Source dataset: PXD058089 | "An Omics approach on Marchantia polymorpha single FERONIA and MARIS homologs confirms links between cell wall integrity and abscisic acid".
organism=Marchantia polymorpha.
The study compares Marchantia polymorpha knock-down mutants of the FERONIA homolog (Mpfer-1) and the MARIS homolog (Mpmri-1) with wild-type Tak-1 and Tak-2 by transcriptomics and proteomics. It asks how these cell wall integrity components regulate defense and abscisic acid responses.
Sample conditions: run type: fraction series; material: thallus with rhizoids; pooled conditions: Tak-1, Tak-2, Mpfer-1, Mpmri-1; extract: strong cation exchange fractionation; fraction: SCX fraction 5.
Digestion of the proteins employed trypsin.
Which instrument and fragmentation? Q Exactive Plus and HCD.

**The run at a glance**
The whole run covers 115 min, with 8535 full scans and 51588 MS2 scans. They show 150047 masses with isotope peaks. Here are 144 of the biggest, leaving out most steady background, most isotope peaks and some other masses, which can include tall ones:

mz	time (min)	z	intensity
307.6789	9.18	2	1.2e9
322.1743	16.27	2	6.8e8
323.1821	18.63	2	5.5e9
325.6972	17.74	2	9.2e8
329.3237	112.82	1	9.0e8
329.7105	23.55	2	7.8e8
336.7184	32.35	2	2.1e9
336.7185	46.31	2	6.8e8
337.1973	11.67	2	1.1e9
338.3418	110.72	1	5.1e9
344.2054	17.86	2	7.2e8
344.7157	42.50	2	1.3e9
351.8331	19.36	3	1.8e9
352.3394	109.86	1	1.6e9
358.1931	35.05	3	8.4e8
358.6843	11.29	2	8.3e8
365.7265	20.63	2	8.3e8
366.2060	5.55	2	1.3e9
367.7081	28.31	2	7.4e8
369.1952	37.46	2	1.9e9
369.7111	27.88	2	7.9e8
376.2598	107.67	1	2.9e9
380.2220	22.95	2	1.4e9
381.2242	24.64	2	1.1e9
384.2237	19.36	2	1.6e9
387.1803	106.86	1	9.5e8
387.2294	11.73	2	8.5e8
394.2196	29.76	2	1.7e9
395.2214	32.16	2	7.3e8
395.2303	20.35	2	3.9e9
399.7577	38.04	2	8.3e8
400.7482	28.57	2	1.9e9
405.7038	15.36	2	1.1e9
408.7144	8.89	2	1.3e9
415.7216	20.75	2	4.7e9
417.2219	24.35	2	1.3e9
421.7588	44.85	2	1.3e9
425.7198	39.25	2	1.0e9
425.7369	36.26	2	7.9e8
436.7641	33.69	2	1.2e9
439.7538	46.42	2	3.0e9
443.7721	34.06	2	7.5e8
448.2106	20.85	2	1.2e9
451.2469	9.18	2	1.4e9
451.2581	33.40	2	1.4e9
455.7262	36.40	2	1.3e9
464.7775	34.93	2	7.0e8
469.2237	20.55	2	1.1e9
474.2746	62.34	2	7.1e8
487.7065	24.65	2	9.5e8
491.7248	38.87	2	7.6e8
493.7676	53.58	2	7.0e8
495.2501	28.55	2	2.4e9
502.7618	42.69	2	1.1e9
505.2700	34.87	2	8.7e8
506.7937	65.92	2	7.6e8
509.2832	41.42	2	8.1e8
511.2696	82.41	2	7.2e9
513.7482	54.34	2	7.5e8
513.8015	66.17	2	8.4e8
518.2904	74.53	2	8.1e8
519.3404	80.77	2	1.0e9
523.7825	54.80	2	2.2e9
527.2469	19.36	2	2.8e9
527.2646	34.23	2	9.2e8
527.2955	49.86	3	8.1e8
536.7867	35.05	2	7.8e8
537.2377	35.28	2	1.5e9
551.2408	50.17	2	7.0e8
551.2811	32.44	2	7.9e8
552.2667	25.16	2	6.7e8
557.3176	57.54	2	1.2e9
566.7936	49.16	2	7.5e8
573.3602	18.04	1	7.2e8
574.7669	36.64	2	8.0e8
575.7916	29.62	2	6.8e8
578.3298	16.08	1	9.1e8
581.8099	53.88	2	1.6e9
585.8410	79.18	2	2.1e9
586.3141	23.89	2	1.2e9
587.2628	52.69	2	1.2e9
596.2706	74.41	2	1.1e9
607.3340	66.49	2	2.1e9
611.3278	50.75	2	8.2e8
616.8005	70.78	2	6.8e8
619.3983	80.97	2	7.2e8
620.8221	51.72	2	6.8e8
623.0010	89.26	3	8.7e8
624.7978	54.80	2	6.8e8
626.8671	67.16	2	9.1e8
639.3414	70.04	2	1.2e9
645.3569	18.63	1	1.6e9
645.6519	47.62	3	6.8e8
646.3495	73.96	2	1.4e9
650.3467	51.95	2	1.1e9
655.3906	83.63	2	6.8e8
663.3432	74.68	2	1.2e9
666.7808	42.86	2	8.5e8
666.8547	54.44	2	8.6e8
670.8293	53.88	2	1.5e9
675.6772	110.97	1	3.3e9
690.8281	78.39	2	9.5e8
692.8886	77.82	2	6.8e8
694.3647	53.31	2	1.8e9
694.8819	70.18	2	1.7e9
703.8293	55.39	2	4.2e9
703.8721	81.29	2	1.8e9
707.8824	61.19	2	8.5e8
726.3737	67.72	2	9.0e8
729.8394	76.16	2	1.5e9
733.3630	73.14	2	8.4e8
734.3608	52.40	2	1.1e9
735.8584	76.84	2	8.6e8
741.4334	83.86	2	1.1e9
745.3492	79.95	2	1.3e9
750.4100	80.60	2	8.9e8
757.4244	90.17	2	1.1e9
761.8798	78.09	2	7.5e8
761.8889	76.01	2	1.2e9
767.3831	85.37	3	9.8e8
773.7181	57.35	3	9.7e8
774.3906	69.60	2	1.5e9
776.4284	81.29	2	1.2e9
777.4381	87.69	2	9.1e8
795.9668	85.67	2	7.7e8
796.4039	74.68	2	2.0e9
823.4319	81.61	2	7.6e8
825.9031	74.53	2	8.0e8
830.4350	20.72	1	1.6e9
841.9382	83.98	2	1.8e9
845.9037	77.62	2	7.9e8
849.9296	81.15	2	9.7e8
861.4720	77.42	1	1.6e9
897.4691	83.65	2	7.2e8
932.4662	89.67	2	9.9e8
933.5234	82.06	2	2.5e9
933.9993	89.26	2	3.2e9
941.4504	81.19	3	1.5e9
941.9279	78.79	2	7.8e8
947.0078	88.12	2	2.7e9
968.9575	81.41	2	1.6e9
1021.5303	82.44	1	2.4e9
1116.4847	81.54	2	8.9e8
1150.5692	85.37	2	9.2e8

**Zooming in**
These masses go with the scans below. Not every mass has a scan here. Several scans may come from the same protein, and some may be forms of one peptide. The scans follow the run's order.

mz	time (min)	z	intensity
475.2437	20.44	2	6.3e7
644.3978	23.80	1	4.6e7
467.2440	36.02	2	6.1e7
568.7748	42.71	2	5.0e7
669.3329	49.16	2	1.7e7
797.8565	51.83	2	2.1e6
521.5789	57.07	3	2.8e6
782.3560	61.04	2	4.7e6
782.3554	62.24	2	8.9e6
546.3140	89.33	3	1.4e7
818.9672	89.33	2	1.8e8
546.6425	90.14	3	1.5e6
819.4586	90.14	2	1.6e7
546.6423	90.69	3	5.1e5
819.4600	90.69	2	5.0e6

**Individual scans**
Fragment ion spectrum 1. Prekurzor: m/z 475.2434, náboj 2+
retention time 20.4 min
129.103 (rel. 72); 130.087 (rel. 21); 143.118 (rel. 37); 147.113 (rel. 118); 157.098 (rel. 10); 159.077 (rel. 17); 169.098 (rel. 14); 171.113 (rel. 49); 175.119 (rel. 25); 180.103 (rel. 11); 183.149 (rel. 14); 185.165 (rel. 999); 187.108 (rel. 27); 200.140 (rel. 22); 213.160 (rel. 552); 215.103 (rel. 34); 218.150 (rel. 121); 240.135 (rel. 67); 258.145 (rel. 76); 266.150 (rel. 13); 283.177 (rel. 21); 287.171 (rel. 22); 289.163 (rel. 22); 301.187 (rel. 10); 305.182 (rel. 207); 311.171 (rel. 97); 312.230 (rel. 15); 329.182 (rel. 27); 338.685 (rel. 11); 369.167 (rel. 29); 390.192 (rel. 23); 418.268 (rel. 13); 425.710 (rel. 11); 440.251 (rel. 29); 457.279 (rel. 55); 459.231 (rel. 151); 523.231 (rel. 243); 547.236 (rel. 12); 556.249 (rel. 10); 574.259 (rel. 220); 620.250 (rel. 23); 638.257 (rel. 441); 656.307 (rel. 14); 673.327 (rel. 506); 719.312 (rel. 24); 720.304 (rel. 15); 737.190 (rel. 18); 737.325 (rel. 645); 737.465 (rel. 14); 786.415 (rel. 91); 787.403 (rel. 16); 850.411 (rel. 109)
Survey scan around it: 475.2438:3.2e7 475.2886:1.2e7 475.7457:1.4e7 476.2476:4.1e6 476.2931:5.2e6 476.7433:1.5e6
Peak labels: 175.119 -> y1, 185.165 -> a2, 187.108 -> internal VD-CO, 213.160 -> b2, 215.103 -> internal VD, 289.163 -> y2, 312.230 -> b3, 369.167 -> y6 2+, 425.710 -> y7 2+, 459.231 -> y4-CH4SO, 523.231 -> y4, 574.259 -> y5-CH4SO, 620.250 -> y5-H2O, 638.257 -> y5, 673.327 -> y6-CH4SO, 719.312 -> y6-H2O, 720.304 -> y6-NH3, 737.325 -> y6, 786.415 -> y7-CH4SO, 850.411 -> y7
Possible identities:
#1 VLVDSM[+15.9949]NR, 99%
Source protein: Agglutinin domain-containing protein (AXG93_1748s1220, A0A176VM25)

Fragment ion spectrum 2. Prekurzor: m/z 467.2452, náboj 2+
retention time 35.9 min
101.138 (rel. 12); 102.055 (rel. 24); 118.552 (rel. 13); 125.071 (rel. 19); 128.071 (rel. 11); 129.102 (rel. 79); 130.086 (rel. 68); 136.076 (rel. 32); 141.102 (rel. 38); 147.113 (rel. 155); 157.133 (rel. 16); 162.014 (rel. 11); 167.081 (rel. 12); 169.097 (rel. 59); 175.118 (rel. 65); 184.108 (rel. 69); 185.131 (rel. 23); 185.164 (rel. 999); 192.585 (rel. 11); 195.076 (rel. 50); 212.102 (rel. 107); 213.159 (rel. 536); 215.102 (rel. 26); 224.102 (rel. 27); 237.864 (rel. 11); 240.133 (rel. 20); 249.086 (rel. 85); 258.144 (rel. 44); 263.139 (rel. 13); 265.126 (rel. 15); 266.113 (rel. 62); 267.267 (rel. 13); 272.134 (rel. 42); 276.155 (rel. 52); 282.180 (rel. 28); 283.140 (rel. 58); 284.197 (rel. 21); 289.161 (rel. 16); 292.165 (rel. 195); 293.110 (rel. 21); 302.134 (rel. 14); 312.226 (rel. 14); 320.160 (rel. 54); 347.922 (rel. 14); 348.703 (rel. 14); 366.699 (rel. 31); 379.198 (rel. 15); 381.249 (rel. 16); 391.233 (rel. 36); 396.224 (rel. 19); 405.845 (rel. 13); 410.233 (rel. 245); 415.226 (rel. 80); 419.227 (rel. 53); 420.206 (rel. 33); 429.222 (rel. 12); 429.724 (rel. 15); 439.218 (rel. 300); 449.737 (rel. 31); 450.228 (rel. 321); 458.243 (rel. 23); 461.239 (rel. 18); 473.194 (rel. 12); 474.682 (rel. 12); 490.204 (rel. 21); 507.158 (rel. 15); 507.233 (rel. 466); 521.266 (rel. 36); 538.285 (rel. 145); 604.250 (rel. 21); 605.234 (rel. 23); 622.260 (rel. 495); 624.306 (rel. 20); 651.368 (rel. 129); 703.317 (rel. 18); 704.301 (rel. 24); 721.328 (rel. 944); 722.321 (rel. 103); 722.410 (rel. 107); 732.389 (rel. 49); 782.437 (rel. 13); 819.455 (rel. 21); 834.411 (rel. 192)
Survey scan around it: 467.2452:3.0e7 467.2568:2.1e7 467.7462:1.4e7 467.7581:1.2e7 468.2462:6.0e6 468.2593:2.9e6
Relative to scan 1, the neutral mass is about 16.00 Da lighter. The peaks in common include that scan's b2, b3, y1 and y2. Shifted by that mass: scan 1's y4 to 507.233, y5 to 622.260, y6 to 721.328, y7 to 834.411.
Peak labels: 175.118 -> y1, 185.164 -> a2, 213.159 -> b2, 215.102 -> internal VD, 272.134 -> y2-NH3, 289.161 -> y2, 302.134 -> internal VDS, 312.226 -> b3, 420.206 -> y3, 458.243 -> prec-H2O 2+, 490.204 -> y4-NH3, 507.233 -> y4, 604.250 -> y5-H2O, 605.234 -> y5-NH3, 622.260 -> y5, 703.317 -> y6-H2O, 704.301 -> y6-NH3, 721.328 -> y6, 834.411 -> y7
Possible identities:
#1 VLVDSMNR, 99%
Source protein: Agglutinin domain-containing protein (AXG93_1748s1220, A0A176VM25)
Probably mixed in: NPALVYEK, 2+, precursor 467.26. Ions: 147.113 -> y1, 212.102 -> b2, 276.155 -> y2, 283.140 -> b3, 396.224 -> b4, 439.218 -> y3, 538.285 -> y4, 651.368 -> y5, 722.410 -> y6, 819.455 -> y7

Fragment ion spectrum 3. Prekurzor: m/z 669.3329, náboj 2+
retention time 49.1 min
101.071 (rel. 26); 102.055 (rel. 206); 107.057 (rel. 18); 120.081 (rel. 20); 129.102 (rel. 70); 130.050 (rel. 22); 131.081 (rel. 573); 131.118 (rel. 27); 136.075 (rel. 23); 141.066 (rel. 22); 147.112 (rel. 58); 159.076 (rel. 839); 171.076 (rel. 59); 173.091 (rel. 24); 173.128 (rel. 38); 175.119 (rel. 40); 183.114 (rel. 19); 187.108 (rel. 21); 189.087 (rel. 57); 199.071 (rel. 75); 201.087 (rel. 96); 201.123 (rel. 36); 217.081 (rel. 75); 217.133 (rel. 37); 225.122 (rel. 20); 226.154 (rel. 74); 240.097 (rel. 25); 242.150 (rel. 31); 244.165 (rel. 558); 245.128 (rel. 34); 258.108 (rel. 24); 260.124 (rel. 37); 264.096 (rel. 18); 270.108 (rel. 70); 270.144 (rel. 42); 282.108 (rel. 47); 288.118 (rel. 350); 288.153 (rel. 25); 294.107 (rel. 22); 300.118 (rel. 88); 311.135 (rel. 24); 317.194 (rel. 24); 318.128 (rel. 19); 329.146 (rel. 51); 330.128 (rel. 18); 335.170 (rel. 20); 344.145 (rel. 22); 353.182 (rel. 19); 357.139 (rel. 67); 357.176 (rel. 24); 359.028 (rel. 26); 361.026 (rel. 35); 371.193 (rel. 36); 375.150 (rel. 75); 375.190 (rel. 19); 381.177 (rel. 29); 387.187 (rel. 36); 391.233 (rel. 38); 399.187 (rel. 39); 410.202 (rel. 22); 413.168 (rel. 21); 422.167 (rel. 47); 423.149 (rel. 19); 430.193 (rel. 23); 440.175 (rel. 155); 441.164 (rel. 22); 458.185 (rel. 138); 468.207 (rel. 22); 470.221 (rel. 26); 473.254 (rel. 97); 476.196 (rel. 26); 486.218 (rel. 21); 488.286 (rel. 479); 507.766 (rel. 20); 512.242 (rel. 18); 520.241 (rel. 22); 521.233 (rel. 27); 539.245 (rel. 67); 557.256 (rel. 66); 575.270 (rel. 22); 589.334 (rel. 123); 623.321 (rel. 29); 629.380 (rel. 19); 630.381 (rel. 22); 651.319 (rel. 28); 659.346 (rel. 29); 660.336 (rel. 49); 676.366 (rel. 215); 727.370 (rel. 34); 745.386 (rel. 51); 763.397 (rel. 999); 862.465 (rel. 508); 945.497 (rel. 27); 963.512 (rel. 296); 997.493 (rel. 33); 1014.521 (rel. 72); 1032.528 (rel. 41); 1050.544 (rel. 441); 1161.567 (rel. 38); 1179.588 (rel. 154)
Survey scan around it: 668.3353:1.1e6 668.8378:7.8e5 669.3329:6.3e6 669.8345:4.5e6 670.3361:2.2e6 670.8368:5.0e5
Peak labels: 102.055 -> Imm-E, 120.081 -> Imm-F, 129.102 -> y1-H2O, 131.081 -> a2, 141.066 -> b2-H2O, 147.112 -> y1, 159.076 -> b2, 171.076 -> internal ST-H2O, 173.091 -> internal AE-CO, 173.128 -> internal TV-CO, 183.114 -> internal TV-H2O, 187.108 -> internal VS, 189.087 -> internal ST, 199.071 -> internal ES-H2O, 201.087 -> internal AE, 201.123 -> internal TV, 217.081 -> internal ES, 217.133 -> internal PF-CO, 226.154 -> y2-H2O, 244.165 -> y2, 245.128 -> internal PF, 260.124 -> a3, 270.108 -> b3-H2O, 270.144 -> internal STV-H2O, 288.118 -> b3, 288.153 -> internal STV, 300.118 -> internal EST-H2O, 318.128 -> internal EST, 357.139 -> b4-H2O, 375.150 -> b4, 391.233 -> y3, 458.185 -> b5-H2O, 473.254 -> y9-H2O 2+, 476.196 -> b5, 488.286 -> y4, 557.256 -> b6-H2O, 575.270 -> b6, 589.334 -> y5, 676.366 -> y6, 745.386 -> y7-H2O, 763.397 -> y7, 862.465 -> y8, 945.497 -> y9-H2O, 963.512 -> y9, 1032.528 -> y10-H2O, 1050.544 -> y10, 1161.567 -> y11-H2O, 1179.588 -> y11
Possible identities:
#1 SAESTVSSTPFPK, 99%
Source protein: Agglutinin domain-containing protein (AXG93_1748s1220, A0A176VM25)

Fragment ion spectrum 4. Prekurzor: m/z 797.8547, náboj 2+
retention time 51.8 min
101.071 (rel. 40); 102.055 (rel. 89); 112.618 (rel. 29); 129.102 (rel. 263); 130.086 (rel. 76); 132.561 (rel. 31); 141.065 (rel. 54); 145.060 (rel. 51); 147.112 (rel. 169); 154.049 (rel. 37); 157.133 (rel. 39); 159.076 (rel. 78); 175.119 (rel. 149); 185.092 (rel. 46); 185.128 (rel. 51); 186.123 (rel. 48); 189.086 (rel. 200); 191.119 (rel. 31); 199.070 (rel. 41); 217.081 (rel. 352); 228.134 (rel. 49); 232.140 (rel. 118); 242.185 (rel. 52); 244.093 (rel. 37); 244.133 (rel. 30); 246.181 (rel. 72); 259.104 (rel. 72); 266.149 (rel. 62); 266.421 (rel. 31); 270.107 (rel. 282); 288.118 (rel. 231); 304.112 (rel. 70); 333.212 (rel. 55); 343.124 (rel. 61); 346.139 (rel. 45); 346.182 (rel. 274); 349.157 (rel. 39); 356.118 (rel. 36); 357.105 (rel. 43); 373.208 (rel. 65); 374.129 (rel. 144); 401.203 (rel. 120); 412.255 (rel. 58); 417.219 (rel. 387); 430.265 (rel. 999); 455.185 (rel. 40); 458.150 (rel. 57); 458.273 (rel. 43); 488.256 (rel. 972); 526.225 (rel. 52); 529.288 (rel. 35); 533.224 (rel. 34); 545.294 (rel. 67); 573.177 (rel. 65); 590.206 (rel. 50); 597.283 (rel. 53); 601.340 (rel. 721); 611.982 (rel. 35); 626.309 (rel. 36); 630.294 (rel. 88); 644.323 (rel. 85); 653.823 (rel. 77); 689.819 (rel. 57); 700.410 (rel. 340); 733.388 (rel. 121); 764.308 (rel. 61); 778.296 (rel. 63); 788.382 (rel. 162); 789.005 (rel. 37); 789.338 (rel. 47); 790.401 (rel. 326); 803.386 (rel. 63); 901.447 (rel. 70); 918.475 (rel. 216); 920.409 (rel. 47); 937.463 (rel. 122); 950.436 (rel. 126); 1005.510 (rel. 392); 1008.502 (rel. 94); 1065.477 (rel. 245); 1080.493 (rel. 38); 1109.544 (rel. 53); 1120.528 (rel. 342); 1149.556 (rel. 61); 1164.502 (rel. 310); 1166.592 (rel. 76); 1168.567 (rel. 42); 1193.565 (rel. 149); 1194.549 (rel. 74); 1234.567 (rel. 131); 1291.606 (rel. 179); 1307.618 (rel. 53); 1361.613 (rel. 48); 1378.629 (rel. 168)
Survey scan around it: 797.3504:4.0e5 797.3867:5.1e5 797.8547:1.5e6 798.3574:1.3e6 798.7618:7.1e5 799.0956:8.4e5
Peak labels: 102.055 -> Imm-E, 145.060 -> internal SG, 157.133 -> internal IA-CO, 175.119 -> y1, 185.128 -> internal IA, 189.086 -> a2, 199.070 -> b2-H2O, 217.081 -> b2, 232.140 -> y2, 259.104 -> internal SGN, 304.112 -> b3, 343.124 -> b4-H2O, 346.182 -> y3, 374.129 -> internal SGND, 417.219 -> y4, 458.150 -> b5-NH3, 488.256 -> y5, 573.177 -> b6-NH3, 590.206 -> b6, 601.340 -> y6, 689.819 -> y13 2+, 700.410 -> y7, 789.338 -> prec-NH3 2+, 901.447 -> y8-NH3, 918.475 -> y8, 1005.510 -> y9, 1120.528 -> y10, 1234.567 -> y11, 1291.606 -> y12, 1361.613 -> y13-NH3, 1378.629 -> y13
Possible identities:
#1 SESGNDSW[+31.9898]VIAANGR, 90%
Source protein: Agglutinin domain-containing protein (AXG93_1748s1220, A0A176VM25)

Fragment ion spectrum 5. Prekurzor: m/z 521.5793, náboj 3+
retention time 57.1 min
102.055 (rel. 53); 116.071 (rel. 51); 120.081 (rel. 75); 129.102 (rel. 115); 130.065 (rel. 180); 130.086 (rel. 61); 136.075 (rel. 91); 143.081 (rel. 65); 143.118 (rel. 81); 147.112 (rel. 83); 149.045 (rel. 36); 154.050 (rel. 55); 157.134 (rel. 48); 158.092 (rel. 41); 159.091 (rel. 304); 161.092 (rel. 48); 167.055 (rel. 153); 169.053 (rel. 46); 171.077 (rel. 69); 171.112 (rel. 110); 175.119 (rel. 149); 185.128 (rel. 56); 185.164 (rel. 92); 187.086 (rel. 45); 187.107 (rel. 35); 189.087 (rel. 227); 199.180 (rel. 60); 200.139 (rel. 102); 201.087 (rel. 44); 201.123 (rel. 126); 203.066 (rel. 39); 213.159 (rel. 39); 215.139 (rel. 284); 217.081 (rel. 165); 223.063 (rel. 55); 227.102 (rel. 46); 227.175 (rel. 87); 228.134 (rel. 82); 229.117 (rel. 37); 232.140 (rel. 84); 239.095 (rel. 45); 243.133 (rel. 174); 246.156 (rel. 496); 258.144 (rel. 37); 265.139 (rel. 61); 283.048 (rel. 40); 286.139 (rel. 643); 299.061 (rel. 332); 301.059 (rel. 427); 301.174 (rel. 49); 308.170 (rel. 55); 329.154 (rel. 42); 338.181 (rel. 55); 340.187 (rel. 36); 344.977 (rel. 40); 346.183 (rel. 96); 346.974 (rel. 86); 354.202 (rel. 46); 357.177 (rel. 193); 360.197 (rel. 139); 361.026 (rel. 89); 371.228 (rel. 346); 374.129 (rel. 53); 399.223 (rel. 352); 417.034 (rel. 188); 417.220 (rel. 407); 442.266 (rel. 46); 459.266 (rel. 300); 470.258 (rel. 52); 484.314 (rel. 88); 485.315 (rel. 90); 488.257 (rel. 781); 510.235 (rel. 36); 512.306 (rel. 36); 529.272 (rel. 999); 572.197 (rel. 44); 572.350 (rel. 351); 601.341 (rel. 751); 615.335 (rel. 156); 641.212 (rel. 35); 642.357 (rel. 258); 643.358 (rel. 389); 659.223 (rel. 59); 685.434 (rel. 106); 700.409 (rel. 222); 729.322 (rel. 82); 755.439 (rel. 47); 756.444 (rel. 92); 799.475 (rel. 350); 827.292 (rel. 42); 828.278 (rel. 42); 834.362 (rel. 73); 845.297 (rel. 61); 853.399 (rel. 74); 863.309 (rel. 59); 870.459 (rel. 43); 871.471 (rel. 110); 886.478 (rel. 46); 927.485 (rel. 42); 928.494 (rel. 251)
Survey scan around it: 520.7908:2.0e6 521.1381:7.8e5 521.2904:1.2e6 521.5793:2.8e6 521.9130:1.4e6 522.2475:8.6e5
Against scan 4, this peptide measures about 31.98 Da lighter. Shared peaks include scan 4's b2, y1, y2, y3, y4, y5, y6 and y7.
Peak labels: 102.055 -> Imm-E, 158.092 -> y1-NH3, 159.091 -> Imm-W, 175.119 -> y1, 189.087 -> a2, 217.081 -> b2, 232.140 -> y2, 301.174 -> y6 2+, 329.154 -> y3-NH3, 346.183 -> y3, 374.129 -> internal SGND, 417.220 -> y4, 488.257 -> y5, 572.197 -> b6-H2O, 601.341 -> y6, 659.223 -> b7-H2O, 700.409 -> y7, 845.297 -> b8-H2O, 863.309 -> b8
Possible identities:
#1 SESGNDSWVIAANGR, 99%
Source protein: Agglutinin domain-containing protein (AXG93_1748s1220, A0A176VM25)
Probably mixed in: LGDIIPADAR, 2+, precursor 520.79. Ions: 171.112 -> b2, 246.156 -> y2, 286.139 -> b3, 399.223 -> b4, 512.306 -> b5, 529.272 -> y5, 642.357 -> y6, 755.439 -> y7, 927.485 -> y9

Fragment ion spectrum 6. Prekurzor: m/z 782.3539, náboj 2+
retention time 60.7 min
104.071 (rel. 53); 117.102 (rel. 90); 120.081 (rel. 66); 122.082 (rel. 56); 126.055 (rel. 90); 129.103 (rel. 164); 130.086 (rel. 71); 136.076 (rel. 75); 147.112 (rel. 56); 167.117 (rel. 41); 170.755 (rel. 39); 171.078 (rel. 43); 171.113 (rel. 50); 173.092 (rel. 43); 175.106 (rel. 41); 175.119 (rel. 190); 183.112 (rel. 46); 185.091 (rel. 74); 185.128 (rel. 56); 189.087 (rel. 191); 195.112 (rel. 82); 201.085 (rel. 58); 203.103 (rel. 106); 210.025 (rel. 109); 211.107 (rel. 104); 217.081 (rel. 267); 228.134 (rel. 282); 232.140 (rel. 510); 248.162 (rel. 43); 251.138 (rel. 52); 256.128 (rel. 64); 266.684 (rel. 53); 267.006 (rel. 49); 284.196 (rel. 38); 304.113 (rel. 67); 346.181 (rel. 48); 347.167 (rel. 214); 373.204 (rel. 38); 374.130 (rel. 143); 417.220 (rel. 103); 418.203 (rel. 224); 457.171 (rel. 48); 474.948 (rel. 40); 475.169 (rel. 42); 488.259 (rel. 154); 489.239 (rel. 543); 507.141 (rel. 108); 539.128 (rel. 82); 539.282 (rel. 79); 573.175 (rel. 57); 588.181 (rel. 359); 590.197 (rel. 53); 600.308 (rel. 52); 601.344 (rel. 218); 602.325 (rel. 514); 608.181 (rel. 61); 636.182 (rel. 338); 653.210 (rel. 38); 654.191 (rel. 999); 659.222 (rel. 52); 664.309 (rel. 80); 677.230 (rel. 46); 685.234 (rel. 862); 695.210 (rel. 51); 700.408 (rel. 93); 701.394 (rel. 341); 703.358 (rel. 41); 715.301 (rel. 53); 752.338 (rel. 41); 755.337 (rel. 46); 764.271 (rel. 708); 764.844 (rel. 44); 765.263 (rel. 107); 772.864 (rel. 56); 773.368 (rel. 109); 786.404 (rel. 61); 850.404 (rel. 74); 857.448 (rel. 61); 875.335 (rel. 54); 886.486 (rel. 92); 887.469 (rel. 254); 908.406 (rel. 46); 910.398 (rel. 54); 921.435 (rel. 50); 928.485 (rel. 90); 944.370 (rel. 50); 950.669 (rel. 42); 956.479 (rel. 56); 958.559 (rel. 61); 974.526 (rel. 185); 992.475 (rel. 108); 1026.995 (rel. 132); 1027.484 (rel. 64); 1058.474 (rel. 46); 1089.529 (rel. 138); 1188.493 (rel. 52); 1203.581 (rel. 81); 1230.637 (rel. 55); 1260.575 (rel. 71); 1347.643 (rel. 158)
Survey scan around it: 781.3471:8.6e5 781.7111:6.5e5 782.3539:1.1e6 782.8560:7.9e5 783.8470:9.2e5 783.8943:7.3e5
Relative to scan 5, this peptide measures about 0.98 Da heavier. Recurring here: scan 5's b2, y1 and y2. Shifted by that mass: that scan's y3 to 347.167, y4 to 418.203, y5 to 489.239, y6 to 602.325, y7 to 701.394.
Peak labels: 175.119 -> y1, 189.087 -> a2, 217.081 -> b2, 232.140 -> y2, 284.196 -> internal VIA, 304.113 -> b3, 347.167 -> y3, 374.130 -> internal SGND, 418.203 -> y4, 457.171 -> b5-H2O, 489.239 -> y5, 573.175 -> b6-NH3, 590.197 -> b6, 602.325 -> y6, 659.222 -> b7-H2O, 677.230 -> b7, 701.394 -> y7, 887.469 -> y8, 944.370 -> b9-H2O, 956.479 -> y9-H2O, 1089.529 -> y10, 1203.581 -> y11, 1347.643 -> y13
Possible identities:
#1 SESGNDSWVIAAN[+0.9840]GR, 99%
Source protein: Agglutinin domain-containing protein (AXG93_1748s1220, A0A176VM25)

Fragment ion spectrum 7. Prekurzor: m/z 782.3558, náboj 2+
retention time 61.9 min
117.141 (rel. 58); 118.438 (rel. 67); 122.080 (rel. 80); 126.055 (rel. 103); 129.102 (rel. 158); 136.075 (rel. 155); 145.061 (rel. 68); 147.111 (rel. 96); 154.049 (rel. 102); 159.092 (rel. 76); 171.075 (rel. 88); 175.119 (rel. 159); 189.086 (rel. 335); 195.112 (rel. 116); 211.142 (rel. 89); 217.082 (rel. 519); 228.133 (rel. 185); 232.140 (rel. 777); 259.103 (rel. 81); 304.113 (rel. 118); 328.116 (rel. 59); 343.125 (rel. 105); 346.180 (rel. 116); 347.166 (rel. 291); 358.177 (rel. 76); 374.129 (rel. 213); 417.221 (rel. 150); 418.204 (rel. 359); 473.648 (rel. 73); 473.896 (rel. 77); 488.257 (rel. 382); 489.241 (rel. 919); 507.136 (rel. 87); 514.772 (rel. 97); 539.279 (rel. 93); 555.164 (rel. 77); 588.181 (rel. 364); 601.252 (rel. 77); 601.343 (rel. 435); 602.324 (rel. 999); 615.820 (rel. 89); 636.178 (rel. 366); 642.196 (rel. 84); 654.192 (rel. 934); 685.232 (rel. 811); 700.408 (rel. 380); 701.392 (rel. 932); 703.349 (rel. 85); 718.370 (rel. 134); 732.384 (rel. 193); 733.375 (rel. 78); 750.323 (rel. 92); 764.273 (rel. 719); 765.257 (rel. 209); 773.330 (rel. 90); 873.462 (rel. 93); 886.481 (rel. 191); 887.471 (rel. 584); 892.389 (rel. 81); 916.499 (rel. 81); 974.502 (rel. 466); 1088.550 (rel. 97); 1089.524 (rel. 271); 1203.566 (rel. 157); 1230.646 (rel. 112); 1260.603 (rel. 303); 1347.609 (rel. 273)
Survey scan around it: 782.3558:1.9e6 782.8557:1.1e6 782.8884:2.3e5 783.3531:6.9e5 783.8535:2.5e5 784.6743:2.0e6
The same precursor as scan 6. Shared peaks include scan 6's y3, y4, y5, y6, y7, y8, y10 and y11.
Peak labels: 145.061 -> internal SG, 159.092 -> Imm-W, 175.119 -> y1, 189.086 -> a2, 217.082 -> b2, 232.140 -> y2, 259.103 -> internal SGN, 304.113 -> b3, 343.125 -> b4-H2O, 347.166 -> y3, 374.129 -> internal SGND, 418.204 -> y4, 489.241 -> y5, 602.324 -> y6, 701.392 -> y7, 887.471 -> y8, 974.502 -> y9, 1089.524 -> y10, 1203.566 -> y11, 1260.603 -> y12
Possible identities:
#1 SESGNDSWVIAAN[+0.9840]GR, 98%
Source protein: Agglutinin domain-containing protein (AXG93_1748s1220, A0A176VM25)

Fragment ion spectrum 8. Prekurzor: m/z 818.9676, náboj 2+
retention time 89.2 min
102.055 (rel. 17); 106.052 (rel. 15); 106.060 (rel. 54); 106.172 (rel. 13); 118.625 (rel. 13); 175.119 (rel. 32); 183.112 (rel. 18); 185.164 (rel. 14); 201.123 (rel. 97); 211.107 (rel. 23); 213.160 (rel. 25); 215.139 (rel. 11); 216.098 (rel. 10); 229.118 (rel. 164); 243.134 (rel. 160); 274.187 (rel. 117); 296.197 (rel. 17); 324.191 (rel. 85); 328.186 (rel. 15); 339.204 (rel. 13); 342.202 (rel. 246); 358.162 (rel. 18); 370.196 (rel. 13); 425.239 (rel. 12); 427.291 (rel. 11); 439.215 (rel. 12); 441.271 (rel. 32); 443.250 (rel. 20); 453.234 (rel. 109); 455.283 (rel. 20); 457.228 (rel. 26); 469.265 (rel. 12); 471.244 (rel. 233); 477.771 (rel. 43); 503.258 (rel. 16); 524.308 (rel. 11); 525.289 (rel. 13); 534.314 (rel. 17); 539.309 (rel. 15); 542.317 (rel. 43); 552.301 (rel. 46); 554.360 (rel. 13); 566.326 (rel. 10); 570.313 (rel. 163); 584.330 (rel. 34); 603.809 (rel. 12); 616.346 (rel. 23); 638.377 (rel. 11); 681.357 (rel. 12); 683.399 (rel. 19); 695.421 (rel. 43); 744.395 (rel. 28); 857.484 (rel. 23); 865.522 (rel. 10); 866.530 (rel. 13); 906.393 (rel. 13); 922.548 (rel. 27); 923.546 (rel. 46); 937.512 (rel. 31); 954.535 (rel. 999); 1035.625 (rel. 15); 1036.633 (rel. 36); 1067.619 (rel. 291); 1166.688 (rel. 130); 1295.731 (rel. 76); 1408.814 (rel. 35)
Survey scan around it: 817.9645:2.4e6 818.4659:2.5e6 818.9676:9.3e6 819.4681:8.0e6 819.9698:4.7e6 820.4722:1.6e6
Peak labels: 102.055 -> a1, 175.119 -> y1, 185.164 -> internal VL-CO, 201.123 -> a2, 211.107 -> b2-H2O, 213.160 -> internal VL, 215.139 -> internal LE-CO, 229.118 -> b2, 243.134 -> internal LE, 274.187 -> y2, 324.191 -> b3-H2O, 339.204 -> internal PLQ, 342.202 -> b3, 441.271 -> internal VLEV, 443.250 -> a4, 453.234 -> b4-H2O, 455.283 -> internal LEVI, 471.244 -> b4, 477.771 -> y8 2+, 503.258 -> y4, 534.314 -> y9 2+, 542.317 -> a5, 552.301 -> b5-H2O, 566.326 -> internal PLQLN, 570.313 -> b5, 616.346 -> y5, 681.357 -> internal PLQLND, 683.399 -> b6, 744.395 -> y6, 857.484 -> y7, 937.512 -> y8-NH3, 954.535 -> y8, 1067.619 -> y9, 1166.688 -> y10, 1295.731 -> y11, 1408.814 -> y12
Possible identities:
#1 EVLEVIPLQLNDVR, 99%
Source protein: Agglutinin domain-containing protein (AXG93_1748s1220, A0A176VM25)

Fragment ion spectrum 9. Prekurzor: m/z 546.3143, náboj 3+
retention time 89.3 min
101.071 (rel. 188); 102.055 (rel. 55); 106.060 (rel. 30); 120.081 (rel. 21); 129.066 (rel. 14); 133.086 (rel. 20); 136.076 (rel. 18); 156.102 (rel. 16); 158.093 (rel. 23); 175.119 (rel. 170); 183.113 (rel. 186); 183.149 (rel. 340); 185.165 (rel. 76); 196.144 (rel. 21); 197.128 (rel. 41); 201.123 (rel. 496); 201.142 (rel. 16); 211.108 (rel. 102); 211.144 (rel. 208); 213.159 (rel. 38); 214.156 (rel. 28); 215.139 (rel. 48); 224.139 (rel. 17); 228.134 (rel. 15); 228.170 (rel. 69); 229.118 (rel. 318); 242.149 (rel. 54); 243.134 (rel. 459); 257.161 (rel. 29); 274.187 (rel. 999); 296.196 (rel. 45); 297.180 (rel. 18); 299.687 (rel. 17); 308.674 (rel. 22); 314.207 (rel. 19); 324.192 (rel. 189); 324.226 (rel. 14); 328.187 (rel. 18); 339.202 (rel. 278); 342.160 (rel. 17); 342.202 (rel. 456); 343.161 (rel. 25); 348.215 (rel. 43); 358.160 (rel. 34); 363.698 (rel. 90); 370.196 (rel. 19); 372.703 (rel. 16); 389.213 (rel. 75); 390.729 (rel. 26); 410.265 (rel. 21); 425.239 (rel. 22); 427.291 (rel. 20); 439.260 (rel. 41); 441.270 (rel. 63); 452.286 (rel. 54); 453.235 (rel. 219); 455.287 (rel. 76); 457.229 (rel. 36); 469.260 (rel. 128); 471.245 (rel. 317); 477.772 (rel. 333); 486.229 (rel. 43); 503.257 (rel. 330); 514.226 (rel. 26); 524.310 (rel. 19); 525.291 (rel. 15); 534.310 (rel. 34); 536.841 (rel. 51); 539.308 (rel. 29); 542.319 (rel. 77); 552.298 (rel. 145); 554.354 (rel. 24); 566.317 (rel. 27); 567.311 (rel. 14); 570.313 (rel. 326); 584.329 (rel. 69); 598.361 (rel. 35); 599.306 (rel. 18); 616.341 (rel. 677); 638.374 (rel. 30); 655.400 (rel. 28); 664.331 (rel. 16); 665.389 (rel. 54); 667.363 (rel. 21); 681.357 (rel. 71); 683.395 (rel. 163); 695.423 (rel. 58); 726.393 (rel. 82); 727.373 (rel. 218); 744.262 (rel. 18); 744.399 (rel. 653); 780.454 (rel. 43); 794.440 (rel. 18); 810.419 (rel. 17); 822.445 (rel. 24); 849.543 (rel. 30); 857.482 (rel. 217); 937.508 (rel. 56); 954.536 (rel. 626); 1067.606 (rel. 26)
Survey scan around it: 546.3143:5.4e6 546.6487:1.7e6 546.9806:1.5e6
Same neutral mass as scan 8, at another charge and at about the same time. Recurring here: scan 8's y2, y4, y5, y6, y7, y8, y8 2+ and y9 2+.
Peak labels: 101.071 -> Imm-Q, 102.055 -> a1, 158.093 -> y1-NH3, 175.119 -> y1, 183.149 -> internal IP-CO, 185.165 -> internal VL-CO, 201.123 -> a2, 211.108 -> b2-H2O, 211.144 -> internal IP, 213.159 -> internal VL, 214.156 -> internal LQ-CO, 215.139 -> internal LE-CO, 228.134 -> internal LN, 229.118 -> b2, 242.149 -> internal LQ, 243.134 -> internal LE, 257.161 -> y2-NH3, 274.187 -> y2, 308.674 -> y5 2+, 314.207 -> a3, 324.192 -> b3-H2O, 324.226 -> internal IPL, 339.202 -> internal PLQ, 342.202 -> b3, 343.161 -> internal LND, 363.698 -> y6-H2O 2+, 372.703 -> y6 2+, 389.213 -> y3, 441.270 -> internal VLEV, 452.286 -> internal IPLQ, 453.235 -> b4-H2O, 455.287 -> internal LEVI, 469.260 -> y8-NH3 2+, 471.245 -> b4, 477.772 -> y8 2+, 486.229 -> y4-NH3, 503.257 -> y4, 534.310 -> y9 2+, 542.319 -> a5, 552.298 -> b5-H2O, 570.313 -> b5, 616.341 -> y5, 655.400 -> a6, 665.389 -> b6-H2O, 681.357 -> internal PLQLND, 683.395 -> b6, 726.393 -> y6-H2O, 727.373 -> y6-NH3, 744.399 -> y6, 780.454 -> b7, 857.482 -> y7, 937.508 -> y8-NH3, 954.536 -> y8
Possible identities:
#1 EVLEVIPLQLNDVR, 99%
Source protein: Agglutinin domain-containing protein (AXG93_1748s1220, A0A176VM25)

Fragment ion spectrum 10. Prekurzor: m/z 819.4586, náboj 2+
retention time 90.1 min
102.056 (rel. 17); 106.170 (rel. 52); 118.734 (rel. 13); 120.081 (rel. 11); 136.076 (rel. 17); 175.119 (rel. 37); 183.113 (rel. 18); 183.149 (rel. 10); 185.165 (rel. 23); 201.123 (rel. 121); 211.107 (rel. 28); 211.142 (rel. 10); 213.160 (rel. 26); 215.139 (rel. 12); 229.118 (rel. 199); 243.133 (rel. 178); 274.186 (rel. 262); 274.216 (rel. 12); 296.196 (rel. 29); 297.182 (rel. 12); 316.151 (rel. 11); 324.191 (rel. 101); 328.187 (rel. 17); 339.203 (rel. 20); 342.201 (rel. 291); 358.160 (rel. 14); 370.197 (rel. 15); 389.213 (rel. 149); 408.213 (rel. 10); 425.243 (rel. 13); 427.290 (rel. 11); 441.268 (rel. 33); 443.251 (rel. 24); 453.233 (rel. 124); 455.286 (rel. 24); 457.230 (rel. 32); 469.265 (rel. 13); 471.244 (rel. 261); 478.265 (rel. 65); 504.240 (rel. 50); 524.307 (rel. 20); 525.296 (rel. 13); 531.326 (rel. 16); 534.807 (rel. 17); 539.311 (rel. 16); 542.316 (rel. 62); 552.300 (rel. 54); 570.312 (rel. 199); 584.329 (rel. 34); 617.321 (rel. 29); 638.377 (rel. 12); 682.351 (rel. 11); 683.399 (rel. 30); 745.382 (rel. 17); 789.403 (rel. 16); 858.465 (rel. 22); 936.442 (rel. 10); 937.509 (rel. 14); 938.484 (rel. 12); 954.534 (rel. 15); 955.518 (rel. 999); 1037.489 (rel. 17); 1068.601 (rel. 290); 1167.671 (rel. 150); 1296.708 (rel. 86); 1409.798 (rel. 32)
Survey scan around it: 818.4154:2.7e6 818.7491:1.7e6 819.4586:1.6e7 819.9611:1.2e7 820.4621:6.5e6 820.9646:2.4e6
Compared with scan 9, the neutral mass is about 0.98 Da heavier. Recurring here: that scan's b2, b3, b4, b5, b6, y1, y2 and y3. Moved by the same mass: scan 9's y4 to 504.240, y5 to 617.321, y6 to 745.382, y7 to 858.465, y8 to 955.518.
Peak labels: 102.056 -> a1, 175.119 -> y1, 183.149 -> internal IP-CO, 185.165 -> internal VL-CO, 201.123 -> a2, 211.107 -> b2-H2O, 211.142 -> internal IP, 213.160 -> internal VL, 215.139 -> internal LE-CO, 229.118 -> b2, 243.133 -> internal LE, 274.186 -> y2, 324.191 -> b3-H2O, 339.203 -> internal PLQ, 342.201 -> b3, 389.213 -> y3, 441.268 -> internal VLEV, 443.251 -> a4, 453.233 -> b4-H2O, 455.286 -> internal LEVI, 471.244 -> b4, 478.265 -> y8 2+, 504.240 -> y4, 534.807 -> y9 2+, 542.316 -> a5, 552.300 -> b5-H2O, 570.312 -> b5, 617.321 -> y5, 683.399 -> b6, 745.382 -> y6, 858.465 -> y7, 937.509 -> y8-H2O, 938.484 -> y8-NH3, 955.518 -> y8, 1068.601 -> y9, 1167.671 -> y10, 1296.708 -> y11, 1409.798 -> y12
Possible identities:
#1 EVLEVIPLQLN[+0.9840]DVR, 99%
Source protein: Agglutinin domain-containing protein (AXG93_1748s1220, A0A176VM25)

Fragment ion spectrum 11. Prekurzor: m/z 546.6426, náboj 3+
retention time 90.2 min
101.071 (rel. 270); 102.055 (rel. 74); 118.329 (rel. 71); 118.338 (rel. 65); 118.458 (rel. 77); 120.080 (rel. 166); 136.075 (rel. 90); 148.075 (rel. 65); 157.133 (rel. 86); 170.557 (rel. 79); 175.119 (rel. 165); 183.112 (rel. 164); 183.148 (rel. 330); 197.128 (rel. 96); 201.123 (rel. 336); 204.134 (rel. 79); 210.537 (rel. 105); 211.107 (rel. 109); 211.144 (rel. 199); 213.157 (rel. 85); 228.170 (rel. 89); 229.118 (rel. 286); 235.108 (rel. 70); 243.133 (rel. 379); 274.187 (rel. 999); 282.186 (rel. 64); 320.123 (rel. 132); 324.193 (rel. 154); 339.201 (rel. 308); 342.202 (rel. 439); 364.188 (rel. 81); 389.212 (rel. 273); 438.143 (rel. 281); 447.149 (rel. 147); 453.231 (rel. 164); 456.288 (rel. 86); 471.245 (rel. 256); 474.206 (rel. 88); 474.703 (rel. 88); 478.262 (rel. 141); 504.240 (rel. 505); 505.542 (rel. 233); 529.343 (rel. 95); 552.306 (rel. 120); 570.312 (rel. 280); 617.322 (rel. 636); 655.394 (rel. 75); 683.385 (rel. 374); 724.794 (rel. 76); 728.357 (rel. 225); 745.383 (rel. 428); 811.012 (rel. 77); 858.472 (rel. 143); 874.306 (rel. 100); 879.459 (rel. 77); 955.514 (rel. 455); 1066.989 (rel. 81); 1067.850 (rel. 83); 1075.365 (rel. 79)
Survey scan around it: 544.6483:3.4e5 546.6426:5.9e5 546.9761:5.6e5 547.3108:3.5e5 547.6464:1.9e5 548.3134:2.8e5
Same neutral mass as scan 10, in a different charge state and at about the same time. Shared peaks include scan 10's y2, y3, y4, y5, y6, y7, y8 and y8 2+.
Peak labels: 101.071 -> Imm-Q, 102.055 -> a1, 175.119 -> y1, 183.148 -> internal IP-CO, 201.123 -> a2, 211.107 -> b2-H2O, 211.144 -> internal IP, 213.157 -> internal VL, 229.118 -> b2, 243.133 -> internal LE, 274.187 -> y2, 324.193 -> b3-H2O, 339.201 -> internal PLQ, 342.202 -> b3, 364.188 -> y6-H2O 2+, 389.212 -> y3, 453.231 -> b4-H2O, 471.245 -> b4, 478.262 -> y8 2+, 504.240 -> y4, 552.306 -> b5-H2O, 570.312 -> b5, 617.322 -> y5, 728.357 -> y6-NH3, 745.383 -> y6, 858.472 -> y7, 955.514 -> y8
Possible identities:
#1 EVLEVIPLQLN[+0.9840]DVR, 99%
Source protein: Agglutinin domain-containing protein (AXG93_1748s1220, A0A176VM25)

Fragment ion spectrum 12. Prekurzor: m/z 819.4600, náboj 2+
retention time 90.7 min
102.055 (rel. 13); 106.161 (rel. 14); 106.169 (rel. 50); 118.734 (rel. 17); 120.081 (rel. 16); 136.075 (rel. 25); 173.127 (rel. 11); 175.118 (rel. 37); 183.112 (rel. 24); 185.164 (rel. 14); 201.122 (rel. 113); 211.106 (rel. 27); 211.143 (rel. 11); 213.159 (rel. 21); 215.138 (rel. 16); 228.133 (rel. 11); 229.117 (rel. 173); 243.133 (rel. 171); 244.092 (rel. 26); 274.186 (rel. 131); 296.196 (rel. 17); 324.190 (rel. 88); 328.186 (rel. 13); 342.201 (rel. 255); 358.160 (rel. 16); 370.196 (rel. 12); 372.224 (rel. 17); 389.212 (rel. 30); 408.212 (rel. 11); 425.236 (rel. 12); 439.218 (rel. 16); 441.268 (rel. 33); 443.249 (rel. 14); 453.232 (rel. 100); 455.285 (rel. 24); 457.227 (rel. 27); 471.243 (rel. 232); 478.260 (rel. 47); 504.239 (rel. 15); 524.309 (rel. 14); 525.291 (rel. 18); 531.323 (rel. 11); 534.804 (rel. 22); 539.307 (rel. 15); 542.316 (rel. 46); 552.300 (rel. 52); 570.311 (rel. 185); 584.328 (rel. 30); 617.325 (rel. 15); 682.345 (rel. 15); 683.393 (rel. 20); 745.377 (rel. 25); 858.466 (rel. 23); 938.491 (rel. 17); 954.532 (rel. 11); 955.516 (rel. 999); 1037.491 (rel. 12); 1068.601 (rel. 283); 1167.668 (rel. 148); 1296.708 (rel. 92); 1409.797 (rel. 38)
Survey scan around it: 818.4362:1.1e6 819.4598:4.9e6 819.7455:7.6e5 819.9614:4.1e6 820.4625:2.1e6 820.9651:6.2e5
Same neutral mass as scan 11, in a different charge state and at about the same time. The peaks in common include that scan's y2, y3, y4, y5, y6, y7, y8 and y8 2+.
Peak labels: 102.055 -> a1, 175.118 -> y1, 185.164 -> internal VL-CO, 201.122 -> a2, 211.106 -> b2-H2O, 211.143 -> internal IP, 213.159 -> internal VL, 215.138 -> internal LE-CO, 229.117 -> b2, 243.133 -> internal LE, 274.186 -> y2, 324.190 -> b3-H2O, 342.201 -> b3, 389.212 -> y3, 441.268 -> internal VLEV, 443.249 -> a4, 453.232 -> b4-H2O, 455.285 -> internal LEVI, 471.243 -> b4, 478.260 -> y8 2+, 504.239 -> y4, 534.804 -> y9 2+, 542.316 -> a5, 552.300 -> b5-H2O, 570.311 -> b5, 617.325 -> y5, 683.393 -> b6, 745.377 -> y6, 858.466 -> y7, 938.491 -> y8-NH3, 955.516 -> y8, 1068.601 -> y9, 1167.668 -> y10, 1296.708 -> y11, 1409.797 -> y12
Possible identities:
#1 EVLEVIPLQLN[+0.9840]DVR, 99%
Source protein: Agglutinin domain-containing protein (AXG93_1748s1220, A0A176VM25)

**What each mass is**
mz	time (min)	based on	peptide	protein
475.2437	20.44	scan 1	VLVDSM[+15.9949]NR	Agglutinin domain-containing protein (A0A176VM25)
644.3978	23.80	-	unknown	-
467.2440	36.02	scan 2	VLVDSMNR	Agglutinin domain-containing protein (A0A176VM25)
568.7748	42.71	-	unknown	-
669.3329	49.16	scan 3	SAESTVSSTPFPK	Agglutinin domain-containing protein (A0A176VM25)
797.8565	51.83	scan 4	SESGNDSW[+31.9898]VIAANGR	Agglutinin domain-containing protein (A0A176VM25)
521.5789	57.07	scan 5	SESGNDSWVIAANGR	Agglutinin domain-containing protein (A0A176VM25)
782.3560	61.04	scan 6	SESGNDSWVIAAN[+0.9840]GR	Agglutinin domain-containing protein (A0A176VM25)
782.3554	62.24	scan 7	SESGNDSWVIAAN[+0.9840]GR	Agglutinin domain-containing protein (A0A176VM25)
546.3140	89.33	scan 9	EVLEVIPLQLNDVR	Agglutinin domain-containing protein (A0A176VM25)
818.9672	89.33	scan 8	EVLEVIPLQLNDVR	Agglutinin domain-containing protein (A0A176VM25)
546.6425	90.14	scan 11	EVLEVIPLQLN[+0.9840]DVR	Agglutinin domain-containing protein (A0A176VM25)
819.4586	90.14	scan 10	EVLEVIPLQLN[+0.9840]DVR	Agglutinin domain-containing protein (A0A176VM25)
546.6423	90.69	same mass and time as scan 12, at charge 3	EVLEVIPLQLN[+0.9840]DVR	Agglutinin domain-containing protein (A0A176VM25)
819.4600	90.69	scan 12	EVLEVIPLQLN[+0.9840]DVR	Agglutinin domain-containing protein (A0A176VM25)

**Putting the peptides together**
- Scans 1, 2, 3, 4, 5, 6, 7, 8, 9, 10, 11 and 12: 4 peptides of Agglutinin domain-containing protein (AXG93_1748s1220, A0A176VM25). These scans cover residues 101-121, 137-151 and 201-214 of its 235 residues.